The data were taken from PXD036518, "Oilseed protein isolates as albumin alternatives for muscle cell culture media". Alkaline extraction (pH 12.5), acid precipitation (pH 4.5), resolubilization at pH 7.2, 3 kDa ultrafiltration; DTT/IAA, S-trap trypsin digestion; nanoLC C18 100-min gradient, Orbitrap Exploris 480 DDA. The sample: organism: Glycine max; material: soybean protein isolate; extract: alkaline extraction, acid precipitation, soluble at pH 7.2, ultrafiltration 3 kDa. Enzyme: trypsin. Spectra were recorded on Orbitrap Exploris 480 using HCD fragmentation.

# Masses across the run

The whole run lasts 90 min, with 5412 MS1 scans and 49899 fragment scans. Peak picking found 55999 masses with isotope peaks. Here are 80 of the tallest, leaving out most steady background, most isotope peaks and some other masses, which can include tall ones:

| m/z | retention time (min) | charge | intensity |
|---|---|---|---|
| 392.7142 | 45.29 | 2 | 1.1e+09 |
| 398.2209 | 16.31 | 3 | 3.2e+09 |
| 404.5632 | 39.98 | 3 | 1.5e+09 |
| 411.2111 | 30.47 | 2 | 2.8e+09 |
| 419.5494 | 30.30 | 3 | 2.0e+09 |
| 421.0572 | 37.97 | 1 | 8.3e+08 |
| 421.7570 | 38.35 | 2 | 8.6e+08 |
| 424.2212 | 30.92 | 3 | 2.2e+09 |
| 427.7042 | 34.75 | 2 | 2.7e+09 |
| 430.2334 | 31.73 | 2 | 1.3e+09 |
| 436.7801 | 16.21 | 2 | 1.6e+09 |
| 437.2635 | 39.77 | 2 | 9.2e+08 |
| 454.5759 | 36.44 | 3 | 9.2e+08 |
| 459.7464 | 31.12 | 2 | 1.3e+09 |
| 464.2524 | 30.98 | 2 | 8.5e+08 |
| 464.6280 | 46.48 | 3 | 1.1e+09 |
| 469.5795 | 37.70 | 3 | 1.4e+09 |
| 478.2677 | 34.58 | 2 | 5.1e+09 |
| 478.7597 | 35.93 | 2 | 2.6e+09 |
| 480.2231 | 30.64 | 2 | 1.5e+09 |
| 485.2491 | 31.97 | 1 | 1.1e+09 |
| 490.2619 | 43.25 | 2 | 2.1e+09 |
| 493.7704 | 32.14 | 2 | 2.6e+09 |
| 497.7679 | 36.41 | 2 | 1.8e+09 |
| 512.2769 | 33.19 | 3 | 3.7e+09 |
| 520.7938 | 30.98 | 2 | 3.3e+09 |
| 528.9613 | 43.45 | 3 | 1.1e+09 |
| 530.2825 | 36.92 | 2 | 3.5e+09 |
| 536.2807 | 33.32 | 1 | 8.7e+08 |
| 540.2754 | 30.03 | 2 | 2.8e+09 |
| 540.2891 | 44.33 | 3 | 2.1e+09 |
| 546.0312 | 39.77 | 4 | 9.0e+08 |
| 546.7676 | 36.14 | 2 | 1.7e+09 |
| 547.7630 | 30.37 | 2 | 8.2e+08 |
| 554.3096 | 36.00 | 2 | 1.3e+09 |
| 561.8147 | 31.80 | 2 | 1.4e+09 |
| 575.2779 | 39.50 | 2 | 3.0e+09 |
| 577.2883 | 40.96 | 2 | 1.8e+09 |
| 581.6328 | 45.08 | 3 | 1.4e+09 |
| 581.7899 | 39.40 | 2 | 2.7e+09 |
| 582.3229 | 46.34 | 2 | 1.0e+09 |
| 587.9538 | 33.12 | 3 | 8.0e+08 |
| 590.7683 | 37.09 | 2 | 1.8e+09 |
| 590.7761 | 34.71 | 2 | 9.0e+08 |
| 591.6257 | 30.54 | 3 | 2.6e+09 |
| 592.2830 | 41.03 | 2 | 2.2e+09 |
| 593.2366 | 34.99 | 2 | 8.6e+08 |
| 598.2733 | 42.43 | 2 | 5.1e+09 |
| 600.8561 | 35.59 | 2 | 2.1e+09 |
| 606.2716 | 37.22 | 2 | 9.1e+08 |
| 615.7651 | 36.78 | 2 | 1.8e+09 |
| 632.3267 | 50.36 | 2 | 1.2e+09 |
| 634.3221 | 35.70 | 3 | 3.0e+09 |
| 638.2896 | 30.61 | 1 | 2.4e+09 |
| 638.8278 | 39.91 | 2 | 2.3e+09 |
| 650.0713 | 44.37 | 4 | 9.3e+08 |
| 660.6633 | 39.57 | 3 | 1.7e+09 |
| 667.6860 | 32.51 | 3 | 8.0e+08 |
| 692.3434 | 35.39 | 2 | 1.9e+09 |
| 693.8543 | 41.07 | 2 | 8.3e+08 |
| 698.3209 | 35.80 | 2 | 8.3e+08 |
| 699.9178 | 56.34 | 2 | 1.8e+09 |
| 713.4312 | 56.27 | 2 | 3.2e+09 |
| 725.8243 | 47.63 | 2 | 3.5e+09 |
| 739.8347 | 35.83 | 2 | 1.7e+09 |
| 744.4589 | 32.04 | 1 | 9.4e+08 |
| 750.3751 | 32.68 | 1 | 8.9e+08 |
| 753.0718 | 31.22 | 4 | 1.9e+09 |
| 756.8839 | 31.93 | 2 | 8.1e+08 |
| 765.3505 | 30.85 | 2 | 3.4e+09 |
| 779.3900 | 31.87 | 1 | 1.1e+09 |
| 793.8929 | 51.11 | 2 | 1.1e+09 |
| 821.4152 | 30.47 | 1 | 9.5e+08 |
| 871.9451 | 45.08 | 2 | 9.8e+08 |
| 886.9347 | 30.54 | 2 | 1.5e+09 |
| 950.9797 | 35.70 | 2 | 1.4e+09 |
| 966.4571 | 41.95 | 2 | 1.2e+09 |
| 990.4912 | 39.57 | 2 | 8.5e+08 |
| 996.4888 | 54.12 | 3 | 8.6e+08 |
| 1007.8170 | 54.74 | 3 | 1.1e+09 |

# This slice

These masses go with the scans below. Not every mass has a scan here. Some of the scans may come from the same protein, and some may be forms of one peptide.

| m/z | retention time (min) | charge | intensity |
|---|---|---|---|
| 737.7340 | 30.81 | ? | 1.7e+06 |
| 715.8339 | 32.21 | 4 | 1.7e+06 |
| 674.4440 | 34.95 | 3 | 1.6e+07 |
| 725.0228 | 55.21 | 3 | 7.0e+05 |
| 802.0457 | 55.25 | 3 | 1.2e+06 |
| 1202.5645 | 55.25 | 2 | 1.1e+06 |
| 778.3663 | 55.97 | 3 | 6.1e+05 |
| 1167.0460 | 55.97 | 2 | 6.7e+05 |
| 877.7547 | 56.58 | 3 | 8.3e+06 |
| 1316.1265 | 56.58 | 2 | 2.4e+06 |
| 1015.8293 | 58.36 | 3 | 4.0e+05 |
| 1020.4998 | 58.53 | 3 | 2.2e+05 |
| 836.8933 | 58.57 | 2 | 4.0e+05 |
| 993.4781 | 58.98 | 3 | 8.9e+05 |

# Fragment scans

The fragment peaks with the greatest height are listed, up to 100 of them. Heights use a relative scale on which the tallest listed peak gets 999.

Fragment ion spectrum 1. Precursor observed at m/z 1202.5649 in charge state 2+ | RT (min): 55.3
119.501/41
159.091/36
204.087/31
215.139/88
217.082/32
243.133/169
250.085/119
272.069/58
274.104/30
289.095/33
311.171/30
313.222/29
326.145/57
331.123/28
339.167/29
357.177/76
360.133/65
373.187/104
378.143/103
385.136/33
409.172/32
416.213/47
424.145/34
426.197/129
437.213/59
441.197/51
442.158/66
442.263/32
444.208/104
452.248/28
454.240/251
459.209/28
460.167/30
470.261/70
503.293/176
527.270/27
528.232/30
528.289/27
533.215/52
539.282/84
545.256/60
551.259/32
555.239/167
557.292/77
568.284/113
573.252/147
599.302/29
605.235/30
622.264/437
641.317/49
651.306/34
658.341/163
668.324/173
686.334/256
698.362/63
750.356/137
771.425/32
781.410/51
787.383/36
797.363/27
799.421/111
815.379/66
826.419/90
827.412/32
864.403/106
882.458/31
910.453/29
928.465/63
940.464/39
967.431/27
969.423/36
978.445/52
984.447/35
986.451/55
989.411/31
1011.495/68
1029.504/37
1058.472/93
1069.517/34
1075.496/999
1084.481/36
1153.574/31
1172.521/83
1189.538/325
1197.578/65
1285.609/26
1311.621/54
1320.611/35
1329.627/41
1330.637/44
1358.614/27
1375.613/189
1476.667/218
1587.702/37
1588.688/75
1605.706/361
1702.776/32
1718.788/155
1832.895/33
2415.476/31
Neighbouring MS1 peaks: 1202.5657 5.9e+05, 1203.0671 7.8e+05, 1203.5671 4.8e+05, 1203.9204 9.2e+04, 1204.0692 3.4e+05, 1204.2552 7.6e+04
Fragment assignments: 159.091 [imm W]; 215.139 [a2]; 217.082 [ES internal]; 243.133 [b2]; 250.085 [y2]; 274.104 [SEG internal]; 289.095 [QC(+57.02) internal]; 326.145 [NPN internal]; 331.123 [SEGG internal]; 357.177 [EGGL internal]; 360.133 [y3-H2O]; 373.187 [PFQ internal]; 378.143 [y3]; 441.197 [b4-H2O]; 454.240 [PNNK internal]; 459.209 [b4]; 533.215 [PFQC(+57.02) internal]; 545.256 [a6]; 555.239 [b6-H2O]; 573.252 [b6]; 605.235 [y5-NH3]; 622.264 [y5]; 658.341 [a7]; 668.324 [b7-H2O]; 686.334 [b7]; 698.362 [PNNKPF internal]; 750.356 [y6]; 771.425 [a8]; 781.410 [b8-H2O]; 799.421 [b8]; 864.403 [y7]; 910.453 [b9-H2O]; 928.465 [b9]; 940.464 [b17(2+)]; 978.445 [y8]; 1011.495 [b10-H2O]; 1029.504 [b10]; 1058.472 [y9-NH3]; 1069.517 [b19-NH3(2+)]; 1075.496 [y9]; 1172.521 [y10-NH3]; 1189.538 [y10]; 1197.578 [b11-H2O]; 1311.621 [b12-H2O]; 1329.627 [b12]; 1330.637 [b12 isotope]; 1375.613 [y11]; 1476.667 [y12]; 1587.702 [y13-H2O]; 1588.688 [y13-NH3]; 1605.706 [y13]; 1718.788 [y14]
Shortlist:
1. IESEGGLIETWNPNNKPFQC(+57.02)A, 98%

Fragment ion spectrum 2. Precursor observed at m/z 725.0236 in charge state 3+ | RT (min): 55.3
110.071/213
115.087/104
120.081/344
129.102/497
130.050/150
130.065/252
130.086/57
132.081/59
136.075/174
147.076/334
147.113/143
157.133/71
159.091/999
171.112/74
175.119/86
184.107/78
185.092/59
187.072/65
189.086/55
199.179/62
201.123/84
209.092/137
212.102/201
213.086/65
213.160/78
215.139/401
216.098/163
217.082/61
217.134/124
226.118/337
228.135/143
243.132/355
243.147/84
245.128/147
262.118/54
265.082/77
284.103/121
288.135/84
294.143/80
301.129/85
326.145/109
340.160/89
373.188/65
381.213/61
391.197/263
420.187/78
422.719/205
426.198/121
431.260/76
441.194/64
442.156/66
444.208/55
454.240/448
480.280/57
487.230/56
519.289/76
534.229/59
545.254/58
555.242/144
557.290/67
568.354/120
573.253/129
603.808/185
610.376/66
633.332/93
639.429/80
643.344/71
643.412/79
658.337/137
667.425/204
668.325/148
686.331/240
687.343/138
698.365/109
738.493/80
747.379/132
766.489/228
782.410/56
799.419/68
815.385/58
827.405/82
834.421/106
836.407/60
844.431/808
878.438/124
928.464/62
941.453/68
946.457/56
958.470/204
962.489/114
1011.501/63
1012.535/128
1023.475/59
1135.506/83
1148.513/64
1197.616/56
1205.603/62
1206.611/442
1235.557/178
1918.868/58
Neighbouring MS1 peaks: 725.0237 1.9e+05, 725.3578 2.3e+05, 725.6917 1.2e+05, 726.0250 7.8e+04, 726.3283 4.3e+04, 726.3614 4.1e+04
Against scan 1, the neutral mass is about 231.07 Da lighter. Recurring here: scan 1's b2, b6, b7, b8 and b9. Shifted by that mass: scan 1's y3 to 147.076 (y1 here), y5 to 391.197 (y3 here), y6 to 519.289 (y4 here), y7 to 633.332 (y5 here), y8 to 747.379 (y6 here).
Fragment assignments: 120.081 [imm F]; 130.050 [y1-NH3]; 147.076 [y1]; 159.091 [imm W]; 215.139 [a2]; 228.135 [GGL internal]; 243.132 [b2]; 294.143 [y2]; 326.145 [NPN internal]; 373.188 [y3-H2O]; 391.197 [y3]; 422.719 [y7(2+)]; 441.194 [b4-H2O]; 454.240 [PNNK internal]; 519.289 [y4]; 545.254 [a6]; 555.242 [b6-H2O]; 573.253 [b6]; 633.332 [y5]; 658.337 [a7]; 668.325 [b7-H2O]; 686.331 [b7]; 698.365 [PNNKPF internal]; 747.379 [y6]; 799.419 [b8]; 827.405 [y7-NH3]; 844.431 [y7]; 928.464 [b9]; 941.453 [y8-NH3]; 958.470 [y8]; 1011.501 [b10-H2O]
Shortlist:
1. IESEGGLIETWNPNNKPFQ, 99%

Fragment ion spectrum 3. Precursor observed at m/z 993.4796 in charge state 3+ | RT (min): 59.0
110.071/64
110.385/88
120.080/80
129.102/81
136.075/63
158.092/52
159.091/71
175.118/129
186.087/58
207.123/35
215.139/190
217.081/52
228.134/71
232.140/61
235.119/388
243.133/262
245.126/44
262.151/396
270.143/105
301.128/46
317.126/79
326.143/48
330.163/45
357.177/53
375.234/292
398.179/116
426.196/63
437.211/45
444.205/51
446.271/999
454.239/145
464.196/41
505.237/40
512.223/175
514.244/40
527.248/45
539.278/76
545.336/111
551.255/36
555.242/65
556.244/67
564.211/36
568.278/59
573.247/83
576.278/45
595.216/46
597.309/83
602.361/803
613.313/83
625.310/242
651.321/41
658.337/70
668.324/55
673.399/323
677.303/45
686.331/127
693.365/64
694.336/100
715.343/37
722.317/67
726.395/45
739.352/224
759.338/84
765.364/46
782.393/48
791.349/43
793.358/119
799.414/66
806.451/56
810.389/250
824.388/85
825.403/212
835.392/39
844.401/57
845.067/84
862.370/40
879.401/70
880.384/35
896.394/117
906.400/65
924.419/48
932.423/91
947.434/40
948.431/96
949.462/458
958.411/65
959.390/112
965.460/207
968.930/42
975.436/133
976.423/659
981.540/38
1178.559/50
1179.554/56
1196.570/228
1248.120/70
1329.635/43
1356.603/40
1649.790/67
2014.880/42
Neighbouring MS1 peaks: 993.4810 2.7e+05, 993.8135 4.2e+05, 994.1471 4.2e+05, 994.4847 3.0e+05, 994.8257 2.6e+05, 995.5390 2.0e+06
Compared with scan 1, this peptide measures about 574.30 Da heavier. Shared peaks include scan 1's b2, b6, b7, b8 and b12. Moved by the same mass: scan 1's y2 to 824.388 (y8 here), y5 to 1196.570 (y11 here), y9 to 1649.790 (y15 here).
Fragment assignments: 120.080 [imm F]; 158.092 [y1-NH3]; 159.091 [imm W]; 175.118 [y1]; 215.139 [a2]; 217.081 [ES internal]; 228.134 [GGL internal]; 243.133 [b2]; 245.126 [y2-NH3]; 262.151 [y2]; 301.128 [WN internal]; 326.143 [NPN internal]; 330.163 [b3]; 357.177 [EGGL internal]; 375.234 [y3]; 398.179 [WNP internal]; 446.271 [y4]; 454.239 [PNNK internal]; 512.223 [WNPN internal]; 545.336 [y5]; 555.242 [b6-H2O]; 573.247 [b6]; 595.216 [PFQC(+47.98)A internal]; 602.361 [y6]; 658.337 [a7]; 668.324 [b7-H2O]; 673.399 [y7]; 686.331 [b7]; 799.414 [b8]; 824.388 [y8]; 825.403 [y15(2+)]; 1178.559 [y11-H2O]; 1179.554 [y11-NH3]; 1196.570 [y11]; 1329.635 [b12]; 1649.790 [y15]
Shortlist:
1. IESEGGLIETWNPNNKPFQC(+47.98)AGVALSR, 90%

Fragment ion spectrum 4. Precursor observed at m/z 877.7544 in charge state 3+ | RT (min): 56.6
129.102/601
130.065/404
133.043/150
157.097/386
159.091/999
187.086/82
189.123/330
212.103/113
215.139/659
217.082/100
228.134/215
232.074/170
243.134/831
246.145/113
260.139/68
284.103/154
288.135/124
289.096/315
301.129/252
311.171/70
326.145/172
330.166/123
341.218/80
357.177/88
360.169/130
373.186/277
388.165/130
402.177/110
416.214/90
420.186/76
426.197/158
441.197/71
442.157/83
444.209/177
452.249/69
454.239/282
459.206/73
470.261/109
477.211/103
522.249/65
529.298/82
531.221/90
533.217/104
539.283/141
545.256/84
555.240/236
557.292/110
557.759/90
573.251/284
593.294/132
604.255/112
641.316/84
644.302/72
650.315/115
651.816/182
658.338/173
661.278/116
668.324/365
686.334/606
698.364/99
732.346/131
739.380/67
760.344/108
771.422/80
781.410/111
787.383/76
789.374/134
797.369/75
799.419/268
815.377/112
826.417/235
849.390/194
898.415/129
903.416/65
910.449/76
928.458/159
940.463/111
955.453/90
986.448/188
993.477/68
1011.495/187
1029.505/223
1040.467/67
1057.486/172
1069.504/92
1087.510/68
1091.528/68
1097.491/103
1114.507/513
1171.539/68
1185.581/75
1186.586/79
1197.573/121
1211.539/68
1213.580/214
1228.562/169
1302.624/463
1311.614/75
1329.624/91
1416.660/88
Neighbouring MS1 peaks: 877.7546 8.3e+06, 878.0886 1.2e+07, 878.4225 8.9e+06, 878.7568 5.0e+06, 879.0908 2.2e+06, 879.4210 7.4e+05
Relative to scan 1, this peptide measures about 227.13 Da heavier. Recurring here: that scan's b4, b6, b7, b8, b9, b10, b12 and b17(2+). Shifted by that mass: that scan's y2 to 477.211 (y5 here), y5 to 849.390 (y8 here), y7 to 1091.528 (y10 here), y9 to 1302.624 (y12 here), y10 to 1416.660 (y13 here).
Fragment assignments: 129.102 [GV-CO internal]; 133.043 [imm C(cam)]; 157.097 [GV internal]; 159.091 [imm W]; 189.123 [y2]; 212.103 [NP internal]; 215.139 [a2]; 217.082 [ES internal]; 228.134 [y3-H2O]; 232.074 [C(+57.02)A internal]; 243.134 [b2]; 246.145 [y3]; 260.139 [TW-CO internal]; 288.135 [TW internal]; 289.096 [QC(+57.02) internal]; 301.129 [WN internal]; 326.145 [NPN internal]; 330.166 [b3]; 341.218 [GGLI internal]; 357.177 [EGGL internal]; 373.186 [PFQ internal]; 388.165 [C(+57.02)AGV internal]; 402.177 [TWN internal]; 441.197 [b4-H2O]; 454.239 [PNNK internal]; 459.206 [b4]; 477.211 [y5]; 531.221 [ETWN internal]; 533.217 [PFQC(+57.02) internal]; 545.256 [a6]; 555.240 [b6-H2O]; 573.251 [b6]; 604.255 [PFQC(+57.02)A internal]; 651.816 [y12(2+)]; 658.338 [a7]; 661.278 [PFQC(+57.02)AG internal]; 668.324 [b7-H2O]; 686.334 [b7]; 698.364 [PNNKPF internal]; 771.422 [a8]; 781.410 [b8-H2O]; 799.419 [b8]; 849.390 [y8]; 910.449 [b9-H2O]; 928.458 [b9]; 940.463 [b17(2+)]; 1011.495 [b10-H2O]; 1029.505 [b10]; 1069.504 [b19-NH3(2+)]; 1091.528 [y10]; 1197.573 [b11-H2O]; 1302.624 [y12]; 1311.614 [b12-H2O]; 1329.624 [b12]; 1416.660 [y13]
Shortlist:
1. IESEGGLIETWNPNNKPFQC(+57.02)AGVA, 99%

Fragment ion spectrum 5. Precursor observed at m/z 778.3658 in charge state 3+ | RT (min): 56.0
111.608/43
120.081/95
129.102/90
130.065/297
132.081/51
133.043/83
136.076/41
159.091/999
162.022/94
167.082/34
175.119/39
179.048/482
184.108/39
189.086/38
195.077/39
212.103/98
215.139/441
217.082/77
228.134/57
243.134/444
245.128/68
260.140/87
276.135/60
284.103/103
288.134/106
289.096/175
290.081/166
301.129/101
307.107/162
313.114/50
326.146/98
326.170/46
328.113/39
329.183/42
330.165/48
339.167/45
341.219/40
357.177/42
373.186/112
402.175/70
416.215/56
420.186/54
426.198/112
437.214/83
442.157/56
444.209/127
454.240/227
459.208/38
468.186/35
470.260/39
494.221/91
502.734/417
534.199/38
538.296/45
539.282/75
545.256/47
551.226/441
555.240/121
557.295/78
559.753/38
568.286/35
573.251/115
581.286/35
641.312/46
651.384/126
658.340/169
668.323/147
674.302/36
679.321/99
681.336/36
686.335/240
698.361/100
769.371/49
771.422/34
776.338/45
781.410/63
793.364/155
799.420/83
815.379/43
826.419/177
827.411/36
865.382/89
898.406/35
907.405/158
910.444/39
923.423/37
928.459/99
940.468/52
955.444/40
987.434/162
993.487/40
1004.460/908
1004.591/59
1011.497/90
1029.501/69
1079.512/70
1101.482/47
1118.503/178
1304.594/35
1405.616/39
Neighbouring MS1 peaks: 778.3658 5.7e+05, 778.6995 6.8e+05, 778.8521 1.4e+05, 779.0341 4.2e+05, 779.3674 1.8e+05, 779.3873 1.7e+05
Compared with scan 1, this peptide measures about 71.04 Da lighter. Shared peaks include that scan's b2, b4, b6, b7, b8, b9, b10 and b17(2+). Shifted by that mass: scan 1's y2 to 179.048 (y1 here), y3 to 307.107 (y2 here), y5 to 551.226 (y4 here), y6 to 679.321 (y5 here), y7 to 793.364 (y6 here).
Fragment assignments: 120.081 [imm F]; 133.043 [imm C(cam)]; 159.091 [imm W]; 179.048 [y1]; 184.108 [NP-CO internal]; 189.086 [ES-CO internal]; 212.103 [NP internal]; 215.139 [a2]; 217.082 [ES internal]; 228.134 [GGL internal]; 243.134 [b2]; 245.128 [PF internal]; 260.140 [TW-CO internal]; 276.135 [FQ internal]; 288.134 [TW internal]; 289.096 [y2-H2O]; 290.081 [y2-NH3]; 301.129 [WN internal]; 307.107 [y2]; 326.146 [NPN internal]; 330.165 [b3]; 341.219 [GGLI internal]; 357.177 [EGGL internal]; 373.186 [PFQ internal]; 402.175 [TWN internal]; 454.240 [PNNK internal]; 459.208 [b4]; 494.221 [y8-NH3(2+)]; 502.734 [y8(2+)]; 534.199 [y4-NH3]; 545.256 [a6]; 551.226 [y4]; 555.240 [b6-H2O]; 559.753 [y9(2+)]; 573.251 [b6]; 658.340 [a7]; 668.323 [b7-H2O]; 679.321 [y5]; 686.335 [b7]; 698.361 [PNNKPF internal]; 771.422 [a8]; 776.338 [y6-NH3]; 781.410 [b8-H2O]; 793.364 [y6]; 799.420 [b8]; 815.379 [y13-H2O(2+)]; 907.405 [y7]; 910.444 [b9-H2O]; 928.459 [b9]; 940.468 [b17(2+)]; 987.434 [y8-NH3]; 1004.460 [y8]; 1011.497 [b10-H2O]; 1029.501 [b10]; 1101.482 [y9-NH3]; 1118.503 [y9]
Shortlist:
1. IESEGGLIETWNPNNKPFQC(+57.02), 99%

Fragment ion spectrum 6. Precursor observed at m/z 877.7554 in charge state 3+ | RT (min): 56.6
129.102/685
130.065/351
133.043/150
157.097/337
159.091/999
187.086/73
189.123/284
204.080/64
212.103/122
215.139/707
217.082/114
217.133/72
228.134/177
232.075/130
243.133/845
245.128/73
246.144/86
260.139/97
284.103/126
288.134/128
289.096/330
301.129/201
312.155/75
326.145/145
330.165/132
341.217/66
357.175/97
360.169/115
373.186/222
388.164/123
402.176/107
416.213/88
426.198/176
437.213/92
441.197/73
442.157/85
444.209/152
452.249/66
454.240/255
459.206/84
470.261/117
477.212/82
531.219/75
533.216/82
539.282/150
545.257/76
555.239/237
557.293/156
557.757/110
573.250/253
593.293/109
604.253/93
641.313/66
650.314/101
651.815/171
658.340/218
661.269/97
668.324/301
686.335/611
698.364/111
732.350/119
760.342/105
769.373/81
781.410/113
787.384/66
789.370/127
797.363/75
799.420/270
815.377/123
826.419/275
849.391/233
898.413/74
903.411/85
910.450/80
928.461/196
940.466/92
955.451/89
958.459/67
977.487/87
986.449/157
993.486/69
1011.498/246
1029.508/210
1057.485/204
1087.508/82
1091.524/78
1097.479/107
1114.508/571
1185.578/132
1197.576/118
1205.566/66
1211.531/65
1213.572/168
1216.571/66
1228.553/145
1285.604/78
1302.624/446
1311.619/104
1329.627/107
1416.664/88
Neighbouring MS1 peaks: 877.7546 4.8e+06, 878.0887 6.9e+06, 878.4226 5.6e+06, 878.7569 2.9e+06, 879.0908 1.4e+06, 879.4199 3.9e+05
The same precursor as scan 4 and at about the same time. The peaks in common include that scan's y2, y3, y5, y8, y10, y12, y12(2+) and y13.
Fragment assignments: 129.102 [GV-CO internal]; 133.043 [imm C(cam)]; 157.097 [GV internal]; 159.091 [imm W]; 189.123 [y2]; 204.080 [C(+57.02)A-CO internal]; 212.103 [NP internal]; 215.139 [a2]; 217.082 [ES internal]; 217.133 [PF-CO internal]; 228.134 [y3-H2O]; 232.075 [C(+57.02)A internal]; 243.133 [b2]; 245.128 [PF internal]; 246.144 [y3]; 260.139 [TW-CO internal]; 288.134 [TW internal]; 289.096 [QC(+57.02) internal]; 301.129 [WN internal]; 312.155 [b3-H2O]; 326.145 [NPN internal]; 330.165 [b3]; 341.217 [GGLI internal]; 357.175 [EGGL internal]; 373.186 [PFQ internal]; 388.164 [C(+57.02)AGV internal]; 402.176 [TWN internal]; 441.197 [b4-H2O]; 454.240 [PNNK internal]; 459.206 [b4]; 477.212 [y5]; 531.219 [ETWN internal]; 533.216 [PFQC(+57.02) internal]; 545.257 [a6]; 555.239 [b6-H2O]; 573.250 [b6]; 604.253 [PFQC(+57.02)A internal]; 651.815 [y12(2+)]; 658.340 [a7]; 668.324 [b7-H2O]; 686.335 [b7]; 698.364 [PNNKPF internal]; 781.410 [b8-H2O]; 799.420 [b8]; 849.391 [y8]; 910.450 [b9-H2O]; 928.461 [b9]; 940.466 [b17(2+)]; 977.487 [y9]; 1011.498 [b10-H2O]; 1029.508 [b10]; 1091.524 [y10]; 1197.576 [b11-H2O]; 1205.566 [y11]; 1285.604 [y12-NH3]; 1302.624 [y12]; 1311.619 [b12-H2O]; 1329.627 [b12]; 1416.664 [y13]
Shortlist:
1. IESEGGLIETWNPNNKPFQC(+57.02)AGVA, 99%

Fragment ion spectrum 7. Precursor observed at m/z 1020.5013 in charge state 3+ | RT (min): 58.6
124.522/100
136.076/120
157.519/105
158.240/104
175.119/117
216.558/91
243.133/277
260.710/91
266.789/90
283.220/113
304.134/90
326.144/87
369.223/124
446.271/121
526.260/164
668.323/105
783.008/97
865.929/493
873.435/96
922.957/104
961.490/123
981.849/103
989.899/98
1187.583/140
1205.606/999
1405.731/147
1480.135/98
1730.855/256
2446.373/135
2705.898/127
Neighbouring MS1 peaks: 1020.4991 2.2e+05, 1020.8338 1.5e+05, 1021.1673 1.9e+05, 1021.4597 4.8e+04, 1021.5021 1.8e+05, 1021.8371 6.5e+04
Fragment assignments: 175.119 [y1]; 243.133 [b2]; 326.144 [NPN internal]; 446.271 [y4]; 526.260 [PNNK(+72.02) internal]; 668.323 [b7-H2O]; 865.929 [y15(2+)]; 922.957 [y16(2+)]; 961.490 [y9]; 1187.583 [y20(2+)]; 1205.606 [y11]; 1405.731 [y12]; 1730.855 [y15]
Shortlist:
1. IESEGGLIETWNPNNK(+72.02)PFQC(+57.02)AGVALSR, 35%
2. something else, 65%

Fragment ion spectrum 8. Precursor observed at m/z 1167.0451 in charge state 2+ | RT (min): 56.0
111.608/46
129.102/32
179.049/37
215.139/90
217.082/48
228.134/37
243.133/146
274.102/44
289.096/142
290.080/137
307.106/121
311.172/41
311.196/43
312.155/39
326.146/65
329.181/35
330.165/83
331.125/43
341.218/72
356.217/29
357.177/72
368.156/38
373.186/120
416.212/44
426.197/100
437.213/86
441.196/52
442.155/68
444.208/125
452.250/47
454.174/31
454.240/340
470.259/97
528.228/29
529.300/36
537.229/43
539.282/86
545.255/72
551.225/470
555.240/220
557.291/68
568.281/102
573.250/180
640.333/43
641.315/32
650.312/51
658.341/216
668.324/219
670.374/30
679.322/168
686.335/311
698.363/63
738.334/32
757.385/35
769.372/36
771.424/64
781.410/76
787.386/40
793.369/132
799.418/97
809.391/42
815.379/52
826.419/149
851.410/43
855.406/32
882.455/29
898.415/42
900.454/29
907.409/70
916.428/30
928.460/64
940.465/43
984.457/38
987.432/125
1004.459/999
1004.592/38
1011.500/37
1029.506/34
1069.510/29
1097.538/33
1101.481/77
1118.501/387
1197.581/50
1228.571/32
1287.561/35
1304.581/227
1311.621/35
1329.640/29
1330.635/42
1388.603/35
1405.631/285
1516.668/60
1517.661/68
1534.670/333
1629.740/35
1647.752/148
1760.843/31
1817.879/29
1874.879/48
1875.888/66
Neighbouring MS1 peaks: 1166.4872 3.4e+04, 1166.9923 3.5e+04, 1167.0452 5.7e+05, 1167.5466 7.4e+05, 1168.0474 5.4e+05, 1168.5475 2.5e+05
The same neutral mass as scan 5, in a different charge state and at about the same time. Recurring here: that scan's y1, y2, y4, y5, y6, y7, y8 and y9.
Fragment assignments: 179.049 [y1]; 215.139 [a2]; 217.082 [ES internal]; 228.134 [GGL internal]; 243.133 [b2]; 274.102 [SEG internal]; 289.096 [y2-H2O]; 290.080 [y2-NH3]; 307.106 [y2]; 312.155 [b3-H2O]; 326.146 [NPN internal]; 330.165 [b3]; 331.125 [SEGG internal]; 341.218 [GGLI internal]; 356.217 [LIE internal]; 357.177 [EGGL internal]; 373.186 [PFQ internal]; 441.196 [b4-H2O]; 454.174 [y3]; 454.240 [PNNK internal]; 545.255 [a6]; 551.225 [y4]; 555.240 [b6-H2O]; 573.250 [b6]; 658.341 [a7]; 668.324 [b7-H2O]; 679.322 [y5]; 686.335 [b7]; 698.363 [PNNKPF internal]; 771.424 [a8]; 781.410 [b8-H2O]; 793.369 [y6]; 799.418 [b8]; 815.379 [y13-H2O(2+)]; 907.409 [y7]; 928.460 [b9]; 940.465 [b17(2+)]; 987.432 [y8-NH3]; 1004.459 [y8]; 1011.500 [b10-H2O]; 1029.506 [b10]; 1069.510 [b19-NH3(2+)]; 1101.481 [y9-NH3]; 1118.501 [y9]; 1197.581 [b11-H2O]; 1287.561 [y10-NH3]; 1304.581 [y10]; 1311.621 [b12-H2O]; 1329.640 [b12]; 1330.635 [b12 isotope]; 1388.603 [y11-NH3]; 1405.631 [y11]; 1516.668 [y12-H2O]; 1517.661 [y12-H2O isotope]; 1534.670 [y12]; 1629.740 [y13-H2O]; 1647.752 [y13]; 1760.843 [y14]; 1874.879 [y16]; 1875.888 [y16 isotope]
Shortlist:
1. IESEGGLIETWNPNNKPFQC(+57.02), 99%

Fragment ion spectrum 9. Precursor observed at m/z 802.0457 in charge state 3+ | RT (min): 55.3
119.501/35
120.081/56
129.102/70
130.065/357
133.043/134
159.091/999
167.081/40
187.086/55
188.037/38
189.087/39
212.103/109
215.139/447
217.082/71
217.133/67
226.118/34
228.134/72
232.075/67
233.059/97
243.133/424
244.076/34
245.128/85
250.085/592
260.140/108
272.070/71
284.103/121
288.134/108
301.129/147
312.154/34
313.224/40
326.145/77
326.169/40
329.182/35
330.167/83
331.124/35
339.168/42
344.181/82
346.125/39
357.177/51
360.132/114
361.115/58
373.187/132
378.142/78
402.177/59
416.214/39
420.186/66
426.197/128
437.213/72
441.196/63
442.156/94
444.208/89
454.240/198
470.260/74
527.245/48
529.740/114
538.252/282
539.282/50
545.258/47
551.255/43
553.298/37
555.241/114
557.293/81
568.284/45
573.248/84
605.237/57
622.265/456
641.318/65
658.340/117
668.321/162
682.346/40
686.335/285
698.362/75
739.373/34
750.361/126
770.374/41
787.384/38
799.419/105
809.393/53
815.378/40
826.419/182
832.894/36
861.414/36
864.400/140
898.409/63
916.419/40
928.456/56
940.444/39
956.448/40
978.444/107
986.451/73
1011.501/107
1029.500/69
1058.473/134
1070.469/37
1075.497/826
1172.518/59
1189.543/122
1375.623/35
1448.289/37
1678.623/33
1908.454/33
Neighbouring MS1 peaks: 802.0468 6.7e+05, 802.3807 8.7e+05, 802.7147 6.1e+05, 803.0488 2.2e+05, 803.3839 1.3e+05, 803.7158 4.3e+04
The same neutral mass as scan 1, in a different charge state and at about the same time. Shared peaks include scan 1's y3, y5, y6, y7, y8, y9, y10 and y11.
Fragment assignments: 120.081 [imm F]; 133.043 [imm C(cam)]; 159.091 [imm W]; 189.087 [ES-CO internal]; 212.103 [NP internal]; 215.139 [a2]; 217.082 [ES internal]; 217.133 [PF-CO internal]; 228.134 [GGL internal]; 232.075 [y2-H2O]; 243.133 [b2]; 245.128 [PF internal]; 250.085 [y2]; 260.140 [TW-CO internal]; 288.134 [TW internal]; 301.129 [WN internal]; 312.154 [b3-H2O]; 326.145 [NPN internal]; 326.169 [IET-H2O internal]; 330.167 [b3]; 331.124 [SEGG internal]; 344.181 [IET internal]; 346.125 [ESE internal]; 357.177 [EGGL internal]; 360.132 [y3-H2O]; 361.115 [y3-NH3]; 373.187 [PFQ internal]; 378.142 [y3]; 402.177 [TWN internal]; 441.196 [b4-H2O]; 454.240 [PNNK internal]; 529.740 [y9-NH3(2+)]; 538.252 [y9(2+)]; 545.258 [a6]; 555.241 [b6-H2O]; 573.248 [b6]; 605.237 [y5-NH3]; 622.265 [y5]; 658.340 [a7]; 668.321 [b7-H2O]; 686.335 [b7]; 698.362 [PNNKPF internal]; 750.361 [y6]; 799.419 [b8]; 864.400 [y7]; 928.456 [b9]; 978.444 [y8]; 1011.501 [b10-H2O]; 1029.500 [b10]; 1058.473 [y9-NH3]; 1075.497 [y9]; 1172.518 [y10-NH3]; 1189.543 [y10]; 1375.623 [y11]
Shortlist:
1. IESEGGLIETWNPNNKPFQC(+57.02)A, 99%

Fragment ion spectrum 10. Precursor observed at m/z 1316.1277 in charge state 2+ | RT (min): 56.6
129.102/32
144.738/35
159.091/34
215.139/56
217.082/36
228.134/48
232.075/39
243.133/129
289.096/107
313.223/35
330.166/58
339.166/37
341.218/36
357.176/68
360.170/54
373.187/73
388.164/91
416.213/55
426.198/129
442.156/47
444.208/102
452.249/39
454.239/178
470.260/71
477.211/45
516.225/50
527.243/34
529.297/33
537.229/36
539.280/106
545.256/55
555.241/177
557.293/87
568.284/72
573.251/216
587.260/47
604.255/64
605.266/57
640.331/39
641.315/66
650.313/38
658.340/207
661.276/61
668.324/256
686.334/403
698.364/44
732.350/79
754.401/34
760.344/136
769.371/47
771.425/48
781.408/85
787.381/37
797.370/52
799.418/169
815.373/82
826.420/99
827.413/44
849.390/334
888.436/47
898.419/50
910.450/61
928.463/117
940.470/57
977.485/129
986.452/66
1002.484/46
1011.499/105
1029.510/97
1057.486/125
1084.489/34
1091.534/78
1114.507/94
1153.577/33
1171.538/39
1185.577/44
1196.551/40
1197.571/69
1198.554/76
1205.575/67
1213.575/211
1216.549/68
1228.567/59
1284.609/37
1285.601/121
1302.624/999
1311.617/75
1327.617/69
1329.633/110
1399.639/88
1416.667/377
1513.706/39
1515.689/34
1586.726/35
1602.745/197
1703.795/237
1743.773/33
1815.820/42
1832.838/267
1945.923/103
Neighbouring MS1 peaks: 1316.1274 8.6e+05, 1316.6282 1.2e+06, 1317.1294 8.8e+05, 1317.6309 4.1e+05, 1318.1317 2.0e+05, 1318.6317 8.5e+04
The same neutral mass as scan 4, in a different charge state and at about the same time. The peaks in common include that scan's b10, b12, b17(2+), y5, y8, y10, y12 and y13.
Fragment assignments: 159.091 [imm W]; 215.139 [a2]; 217.082 [ES internal]; 228.134 [y3-H2O]; 232.075 [C(+57.02)A internal]; 243.133 [b2]; 289.096 [QC(+57.02) internal]; 330.166 [b3]; 341.218 [GGLI internal]; 357.176 [EGGL internal]; 373.187 [PFQ internal]; 388.164 [C(+57.02)AGV internal]; 454.239 [PNNK internal]; 477.211 [y5]; 516.225 [b5]; 545.256 [a6]; 555.241 [b6-H2O]; 573.251 [b6]; 604.255 [PFQC(+57.02)A internal]; 605.266 [y6]; 658.340 [a7]; 661.276 [PFQC(+57.02)AG internal]; 668.324 [b7-H2O]; 686.334 [b7]; 698.364 [PNNKPF internal]; 771.425 [a8]; 781.408 [b8-H2O]; 799.418 [b8]; 849.390 [y8]; 910.450 [b9-H2O]; 928.463 [b9]; 940.470 [b17(2+)]; 977.485 [y9]; 1011.499 [b10-H2O]; 1029.510 [b10]; 1091.534 [y10]; 1197.571 [b11-H2O]; 1205.575 [y11]; 1285.601 [y12-NH3]; 1302.624 [y12]; 1311.617 [b12-H2O]; 1329.633 [b12]; 1399.639 [y13-NH3]; 1416.667 [y13]; 1602.745 [y14]; 1703.795 [y15]; 1815.820 [y16-NH3]; 1832.838 [y16]; 1945.923 [y17]
Shortlist:
1. IESEGGLIETWNPNNKPFQC(+57.02)AGVA, 99%

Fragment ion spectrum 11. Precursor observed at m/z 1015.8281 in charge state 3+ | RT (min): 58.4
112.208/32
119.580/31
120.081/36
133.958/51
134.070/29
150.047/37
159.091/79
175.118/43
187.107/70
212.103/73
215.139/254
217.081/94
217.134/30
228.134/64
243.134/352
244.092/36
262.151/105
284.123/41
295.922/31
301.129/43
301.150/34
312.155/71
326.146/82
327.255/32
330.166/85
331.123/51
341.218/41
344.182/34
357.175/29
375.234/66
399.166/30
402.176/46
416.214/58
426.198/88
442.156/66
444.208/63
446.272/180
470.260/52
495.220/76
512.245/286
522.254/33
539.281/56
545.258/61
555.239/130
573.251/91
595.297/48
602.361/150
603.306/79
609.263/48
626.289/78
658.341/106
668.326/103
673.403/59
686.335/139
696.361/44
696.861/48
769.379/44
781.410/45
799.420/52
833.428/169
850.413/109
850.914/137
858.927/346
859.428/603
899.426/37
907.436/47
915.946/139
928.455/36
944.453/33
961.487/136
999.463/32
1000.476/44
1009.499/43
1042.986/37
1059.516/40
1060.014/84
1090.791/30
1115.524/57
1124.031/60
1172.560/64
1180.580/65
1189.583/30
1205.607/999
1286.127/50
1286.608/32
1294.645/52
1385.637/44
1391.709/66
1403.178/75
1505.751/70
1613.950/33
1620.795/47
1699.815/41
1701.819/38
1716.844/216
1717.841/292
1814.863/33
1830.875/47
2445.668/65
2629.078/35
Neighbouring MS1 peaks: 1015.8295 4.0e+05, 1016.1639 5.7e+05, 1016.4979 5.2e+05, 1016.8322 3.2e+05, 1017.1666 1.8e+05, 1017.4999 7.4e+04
Relative to scan 3, this peptide measures about 67.05 Da heavier. Shared peaks include scan 3's b7, b8, y1, y2, y3, y4, y6 and y7. Shifted by that mass, divided by the ion's charge: scan 3's y15 to 1716.844, y15(2+) to 858.927.
Fragment assignments: 120.081 [imm F]; 159.091 [imm W]; 175.118 [y1]; 212.103 [NP internal]; 215.139 [a2]; 217.081 [ES internal]; 228.134 [GGL internal]; 243.134 [b2]; 244.092 [EGG internal]; 262.151 [y2]; 301.129 [WN internal]; 301.150 [NK(+58.01) internal]; 312.155 [b3-H2O]; 326.146 [NPN internal]; 330.166 [b3]; 331.123 [SEGG internal]; 341.218 [GGLI internal]; 344.182 [IET internal]; 357.175 [EGGL internal]; 375.234 [y3]; 402.176 [TWN internal]; 446.272 [y4]; 512.245 [PNNK(+58.01) internal]; 545.258 [a6]; 555.239 [b6-H2O]; 573.251 [b6]; 602.361 [y6]; 603.306 [y11(2+)]; 658.341 [a7]; 668.326 [b7-H2O]; 673.403 [y7]; 686.335 [b7]; 696.361 [y12(2+)]; 696.861 [y12(2+) isotope]; 781.410 [b8-H2O]; 799.420 [b8]; 833.428 [y8]; 850.413 [y15-NH3(2+)]; 850.914 [y15-NH3(2+) isotope]; 858.927 [y15(2+)]; 859.428 [y15(2+) isotope]; 907.436 [y16-NH3(2+)]; 915.946 [y16(2+)]; 928.455 [b9]; 944.453 [y9-NH3]; 961.487 [y9]; 1000.476 [y17-NH3(2+)]; 1059.516 [y18(2+)]; 1060.014 [y18(2+) isotope]; 1115.524 [y19-NH3(2+)]; 1124.031 [y19(2+)]; 1180.580 [y20(2+)]; 1205.607 [y11]; 1391.709 [y12]; 1505.751 [y13]; 1699.815 [y15-NH3]; 1716.844 [y15]; 1717.841 [y15 isotope]; 1830.875 [y16]
Shortlist:
1. IESEGGLIETWNPNNK(+58.01)PFQC(+57.02)AGVALSR, 75%
2. something else, 25%

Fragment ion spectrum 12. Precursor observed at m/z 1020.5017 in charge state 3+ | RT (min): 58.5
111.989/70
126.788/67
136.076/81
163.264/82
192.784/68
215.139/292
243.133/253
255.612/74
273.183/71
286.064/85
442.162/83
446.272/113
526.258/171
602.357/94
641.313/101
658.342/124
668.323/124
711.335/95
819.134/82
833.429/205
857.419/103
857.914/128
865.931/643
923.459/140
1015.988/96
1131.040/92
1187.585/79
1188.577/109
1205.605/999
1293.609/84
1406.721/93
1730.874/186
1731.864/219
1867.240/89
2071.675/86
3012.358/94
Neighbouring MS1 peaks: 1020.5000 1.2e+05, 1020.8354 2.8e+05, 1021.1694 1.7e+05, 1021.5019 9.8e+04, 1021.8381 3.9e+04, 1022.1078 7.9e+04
Fragment assignments: nothing assigned
Shortlist: unidentified

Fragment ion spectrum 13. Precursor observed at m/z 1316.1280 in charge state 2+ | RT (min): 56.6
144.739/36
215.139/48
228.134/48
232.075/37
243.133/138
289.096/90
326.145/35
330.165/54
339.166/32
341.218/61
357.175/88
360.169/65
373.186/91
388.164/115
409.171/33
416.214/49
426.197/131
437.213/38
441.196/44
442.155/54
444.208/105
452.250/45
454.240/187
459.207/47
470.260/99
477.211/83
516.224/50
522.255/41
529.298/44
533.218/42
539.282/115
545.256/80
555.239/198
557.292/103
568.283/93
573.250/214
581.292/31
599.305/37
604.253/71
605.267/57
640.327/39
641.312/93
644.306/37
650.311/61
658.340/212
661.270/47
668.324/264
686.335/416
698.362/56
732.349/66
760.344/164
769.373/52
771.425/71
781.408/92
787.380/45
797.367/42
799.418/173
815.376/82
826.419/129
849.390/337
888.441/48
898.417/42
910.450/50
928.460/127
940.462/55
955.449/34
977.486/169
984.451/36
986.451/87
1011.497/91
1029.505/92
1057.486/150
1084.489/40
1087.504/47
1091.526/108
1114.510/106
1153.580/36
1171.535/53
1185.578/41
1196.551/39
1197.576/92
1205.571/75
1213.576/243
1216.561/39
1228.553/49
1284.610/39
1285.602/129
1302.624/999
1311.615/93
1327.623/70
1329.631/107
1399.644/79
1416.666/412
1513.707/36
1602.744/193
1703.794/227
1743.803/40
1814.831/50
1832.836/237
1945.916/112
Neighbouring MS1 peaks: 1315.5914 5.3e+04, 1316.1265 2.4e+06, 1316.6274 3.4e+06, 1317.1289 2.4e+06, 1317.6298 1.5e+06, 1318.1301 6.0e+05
Same neutral mass as scan 4, at another charge and at about the same time. The peaks in common include scan 4's b10, b12, b17(2+), y5, y8, y10, y12 and y13.
Fragment assignments: 215.139 [a2]; 228.134 [y3-H2O]; 232.075 [C(+57.02)A internal]; 243.133 [b2]; 289.096 [QC(+57.02) internal]; 326.145 [NPN internal]; 330.165 [b3]; 341.218 [GGLI internal]; 357.175 [EGGL internal]; 373.186 [PFQ internal]; 388.164 [C(+57.02)AGV internal]; 441.196 [b4-H2O]; 454.240 [PNNK internal]; 459.207 [b4]; 477.211 [y5]; 516.224 [b5]; 533.218 [PFQC(+57.02) internal]; 545.256 [a6]; 555.239 [b6-H2O]; 573.250 [b6]; 604.253 [PFQC(+57.02)A internal]; 605.267 [y6]; 658.340 [a7]; 668.324 [b7-H2O]; 686.335 [b7]; 698.362 [PNNKPF internal]; 771.425 [a8]; 781.408 [b8-H2O]; 799.418 [b8]; 849.390 [y8]; 910.450 [b9-H2O]; 928.460 [b9]; 940.462 [b17(2+)]; 977.486 [y9]; 1011.497 [b10-H2O]; 1029.505 [b10]; 1091.526 [y10]; 1197.576 [b11-H2O]; 1205.571 [y11]; 1285.602 [y12-NH3]; 1302.624 [y12]; 1311.615 [b12-H2O]; 1329.631 [b12]; 1399.644 [y13-NH3]; 1416.666 [y13]; 1602.744 [y14]; 1703.794 [y15]; 1814.831 [y16-H2O]; 1832.836 [y16]; 1945.916 [y17]
Shortlist:
1. IESEGGLIETWNPNNKPFQC(+57.02)AGVA, 99%

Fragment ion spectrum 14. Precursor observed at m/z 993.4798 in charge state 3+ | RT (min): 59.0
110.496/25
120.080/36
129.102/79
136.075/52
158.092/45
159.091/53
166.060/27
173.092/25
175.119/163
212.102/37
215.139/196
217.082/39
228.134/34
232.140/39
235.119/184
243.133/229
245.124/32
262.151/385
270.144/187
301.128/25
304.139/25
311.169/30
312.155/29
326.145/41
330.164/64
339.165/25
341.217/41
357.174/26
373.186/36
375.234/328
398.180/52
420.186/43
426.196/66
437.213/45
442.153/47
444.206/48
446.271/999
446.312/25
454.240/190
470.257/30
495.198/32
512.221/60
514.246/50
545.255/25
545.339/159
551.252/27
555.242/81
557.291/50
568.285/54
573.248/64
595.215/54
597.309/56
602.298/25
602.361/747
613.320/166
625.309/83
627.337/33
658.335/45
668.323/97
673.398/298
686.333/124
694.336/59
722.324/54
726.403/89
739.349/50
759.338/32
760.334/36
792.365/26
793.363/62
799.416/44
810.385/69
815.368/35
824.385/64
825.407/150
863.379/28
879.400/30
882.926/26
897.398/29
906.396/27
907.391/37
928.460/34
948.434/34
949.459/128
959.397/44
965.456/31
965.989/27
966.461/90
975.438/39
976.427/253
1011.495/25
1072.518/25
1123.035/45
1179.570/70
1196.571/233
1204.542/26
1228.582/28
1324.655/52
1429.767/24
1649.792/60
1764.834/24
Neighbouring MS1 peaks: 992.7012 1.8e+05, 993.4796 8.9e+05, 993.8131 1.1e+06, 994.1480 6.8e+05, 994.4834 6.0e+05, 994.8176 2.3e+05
The same precursor as scan 3 and at about the same time. The peaks in common include scan 3's y4, y5, y6, y7, y8, y11, y15 and y15(2+).
Fragment assignments: 120.080 [imm F]; 158.092 [y1-NH3]; 159.091 [imm W]; 175.119 [y1]; 212.102 [NP internal]; 215.139 [a2]; 217.082 [ES internal]; 228.134 [GGL internal]; 243.133 [b2]; 245.124 [y2-NH3]; 262.151 [y2]; 301.128 [WN internal]; 312.155 [b3-H2O]; 326.145 [NPN internal]; 330.164 [b3]; 341.217 [GGLI internal]; 357.174 [EGGL internal]; 373.186 [PFQ internal]; 375.234 [y3]; 398.180 [WNP internal]; 446.271 [y4]; 454.240 [PNNK internal]; 512.221 [WNPN internal]; 545.255 [a6]; 545.339 [y5]; 555.242 [b6-H2O]; 573.248 [b6]; 595.215 [PFQC(+47.98)A internal]; 602.361 [y6]; 658.335 [a7]; 668.323 [b7-H2O]; 673.398 [y7]; 686.333 [b7]; 799.416 [b8]; 824.385 [y8]; 825.407 [y15(2+)]; 882.926 [b16-H2O(2+)]; 928.460 [b9]; 966.461 [y17-H2O(2+)]; 1011.495 [b10-H2O]; 1196.571 [y11]; 1324.655 [y12]; 1649.792 [y15]
Shortlist:
1. IESEGGLIETWNPNNKPFQC(+47.98)AGVALSR, 90%

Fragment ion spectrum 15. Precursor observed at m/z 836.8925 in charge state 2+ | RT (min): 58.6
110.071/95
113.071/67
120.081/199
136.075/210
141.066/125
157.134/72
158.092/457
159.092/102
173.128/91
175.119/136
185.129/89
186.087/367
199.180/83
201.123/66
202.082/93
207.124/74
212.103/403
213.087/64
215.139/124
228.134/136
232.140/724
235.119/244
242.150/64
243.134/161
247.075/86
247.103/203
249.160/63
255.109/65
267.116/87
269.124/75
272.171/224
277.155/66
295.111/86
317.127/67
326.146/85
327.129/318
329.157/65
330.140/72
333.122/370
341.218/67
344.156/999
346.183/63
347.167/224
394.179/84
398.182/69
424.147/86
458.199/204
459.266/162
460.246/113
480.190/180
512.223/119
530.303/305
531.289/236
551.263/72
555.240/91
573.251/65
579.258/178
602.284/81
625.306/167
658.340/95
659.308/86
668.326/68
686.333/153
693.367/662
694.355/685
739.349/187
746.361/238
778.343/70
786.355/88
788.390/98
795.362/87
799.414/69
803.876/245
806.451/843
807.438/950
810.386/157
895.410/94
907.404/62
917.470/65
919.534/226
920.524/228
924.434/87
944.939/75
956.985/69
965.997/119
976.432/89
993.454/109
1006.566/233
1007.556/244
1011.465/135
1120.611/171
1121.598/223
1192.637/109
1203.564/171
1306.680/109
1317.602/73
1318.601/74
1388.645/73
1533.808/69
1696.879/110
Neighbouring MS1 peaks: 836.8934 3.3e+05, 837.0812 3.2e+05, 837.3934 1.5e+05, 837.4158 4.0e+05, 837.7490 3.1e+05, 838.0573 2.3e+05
Compared with scan 2, this peptide measures about 500.28 Da lighter. The peaks in common include that scan's b2, b6, b7 and b8. Shifted by that mass: scan 2's y6 to 247.103 (y2 here), y7 to 344.156 (y3 here), y8 to 458.199 (y4 here).
Fragment assignments: 159.092 [imm W]; 215.139 [a2]; 243.134 [b2]; 247.103 [y2]; 326.146 [y3-H2O]; 327.129 [y3-NH3]; 344.156 [y3]; 458.199 [y4]; 555.240 [b6-H2O]; 573.251 [b6]; 658.340 [a7]; 668.326 [b7-H2O]; 686.333 [b7]; 799.414 [b8]
Shortlist:
1. IESEGGLIETWNPNN, 90%

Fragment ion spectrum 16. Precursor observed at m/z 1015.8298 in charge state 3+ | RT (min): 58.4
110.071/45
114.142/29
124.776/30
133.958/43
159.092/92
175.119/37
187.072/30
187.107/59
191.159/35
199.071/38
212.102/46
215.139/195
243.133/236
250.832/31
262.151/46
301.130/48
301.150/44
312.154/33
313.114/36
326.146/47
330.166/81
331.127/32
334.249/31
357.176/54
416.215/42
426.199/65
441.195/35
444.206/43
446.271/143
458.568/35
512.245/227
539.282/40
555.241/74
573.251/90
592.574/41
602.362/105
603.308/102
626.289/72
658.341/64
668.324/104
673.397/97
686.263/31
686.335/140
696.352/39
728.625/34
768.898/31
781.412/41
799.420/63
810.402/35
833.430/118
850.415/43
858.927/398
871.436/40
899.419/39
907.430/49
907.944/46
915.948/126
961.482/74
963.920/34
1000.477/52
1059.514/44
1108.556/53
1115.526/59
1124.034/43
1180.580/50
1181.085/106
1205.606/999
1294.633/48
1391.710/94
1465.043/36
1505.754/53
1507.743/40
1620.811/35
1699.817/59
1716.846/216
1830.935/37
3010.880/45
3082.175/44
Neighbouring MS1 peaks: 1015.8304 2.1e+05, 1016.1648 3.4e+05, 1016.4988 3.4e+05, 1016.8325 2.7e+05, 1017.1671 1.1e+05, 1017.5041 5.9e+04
Compared with scan 14, this peptide measures about 67.05 Da heavier. The peaks in common include that scan's b6, b7, b8, y1, y2, y4, y6 and y7. Moved by the same mass, divided by the ion's charge: scan 14's y12 to 1391.710, y15 to 1716.846, y15(2+) to 858.927.
Fragment assignments: 159.092 [imm W]; 175.119 [y1]; 187.072 [EG internal]; 212.102 [NP internal]; 215.139 [a2]; 243.133 [b2]; 262.151 [y2]; 301.130 [WN internal]; 301.150 [NK(+58.01) internal]; 312.154 [b3-H2O]; 326.146 [NPN internal]; 330.166 [b3]; 331.127 [SEGG internal]; 357.176 [EGGL internal]; 441.195 [b4-H2O]; 446.271 [y4]; 512.245 [PNNK(+58.01) internal]; 555.241 [b6-H2O]; 573.251 [b6]; 602.362 [y6]; 603.308 [y11(2+)]; 658.341 [a7]; 668.324 [b7-H2O]; 673.397 [y7]; 686.335 [b7]; 696.352 [y12(2+)]; 781.412 [b8-H2O]; 799.420 [b8]; 810.402 [y14(2+)]; 833.430 [y8]; 850.415 [y15-NH3(2+)]; 858.927 [y15(2+)]; 907.430 [y16-NH3(2+)]; 915.948 [y16(2+)]; 961.482 [y9]; 1000.477 [y17-NH3(2+)]; 1059.514 [y18(2+)]; 1108.556 [y10]; 1115.526 [y19-NH3(2+)]; 1124.034 [y19(2+)]; 1180.580 [y20(2+)]; 1181.085 [y20(2+) isotope]; 1205.606 [y11]; 1391.710 [y12]; 1505.754 [y13]; 1699.817 [y15-NH3]; 1716.846 [y15]
Shortlist:
1. IESEGGLIETWNPNNK(+58.01)PFQC(+57.02)AGVALSR, 75%
2. something else, 25%

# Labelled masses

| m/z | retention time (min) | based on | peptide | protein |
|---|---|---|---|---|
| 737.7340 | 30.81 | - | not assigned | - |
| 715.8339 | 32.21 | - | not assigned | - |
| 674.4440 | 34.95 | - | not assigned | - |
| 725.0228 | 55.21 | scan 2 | IESEGGLIETWNPNNKPFQ | GY1 |
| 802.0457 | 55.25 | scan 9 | IESEGGLIETWNPNNKPFQC(+57.02)A | GY1 |
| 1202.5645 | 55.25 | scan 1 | IESEGGLIETWNPNNKPFQC(+57.02)A | GY1 |
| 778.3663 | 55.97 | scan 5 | IESEGGLIETWNPNNKPFQC(+57.02) | GY1 |
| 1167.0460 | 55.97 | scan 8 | IESEGGLIETWNPNNKPFQC(+57.02) | GY1 |
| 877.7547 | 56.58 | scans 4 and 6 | IESEGGLIETWNPNNKPFQC(+57.02)AGVA | GY1 |
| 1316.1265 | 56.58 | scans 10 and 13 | IESEGGLIETWNPNNKPFQC(+57.02)AGVA | GY1 |
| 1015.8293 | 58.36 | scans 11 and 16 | IESEGGLIETWNPNNK(+58.01)PFQC(+57.02)AGVALSR (uncertain) | GY1, if the peptide is right |
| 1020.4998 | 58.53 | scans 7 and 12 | IESEGGLIETWNPNNK(+72.02)PFQC(+57.02)AGVALSR (only a guess) | GY1, if the peptide is right |
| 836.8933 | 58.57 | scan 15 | IESEGGLIETWNPNN | GY1 |
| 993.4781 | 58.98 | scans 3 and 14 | IESEGGLIETWNPNNKPFQC(+47.98)AGVALSR | GY1 |

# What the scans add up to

- Scans 1, 2, 3, 4, 5, 6, 8, 9, 10, 13, 14 and 15: 6 peptides of Glycinin G1 (GY1, P04776). These scans cover residues 45-71 of its 495 residues. Scans 7, 11 and 16 may belong here too.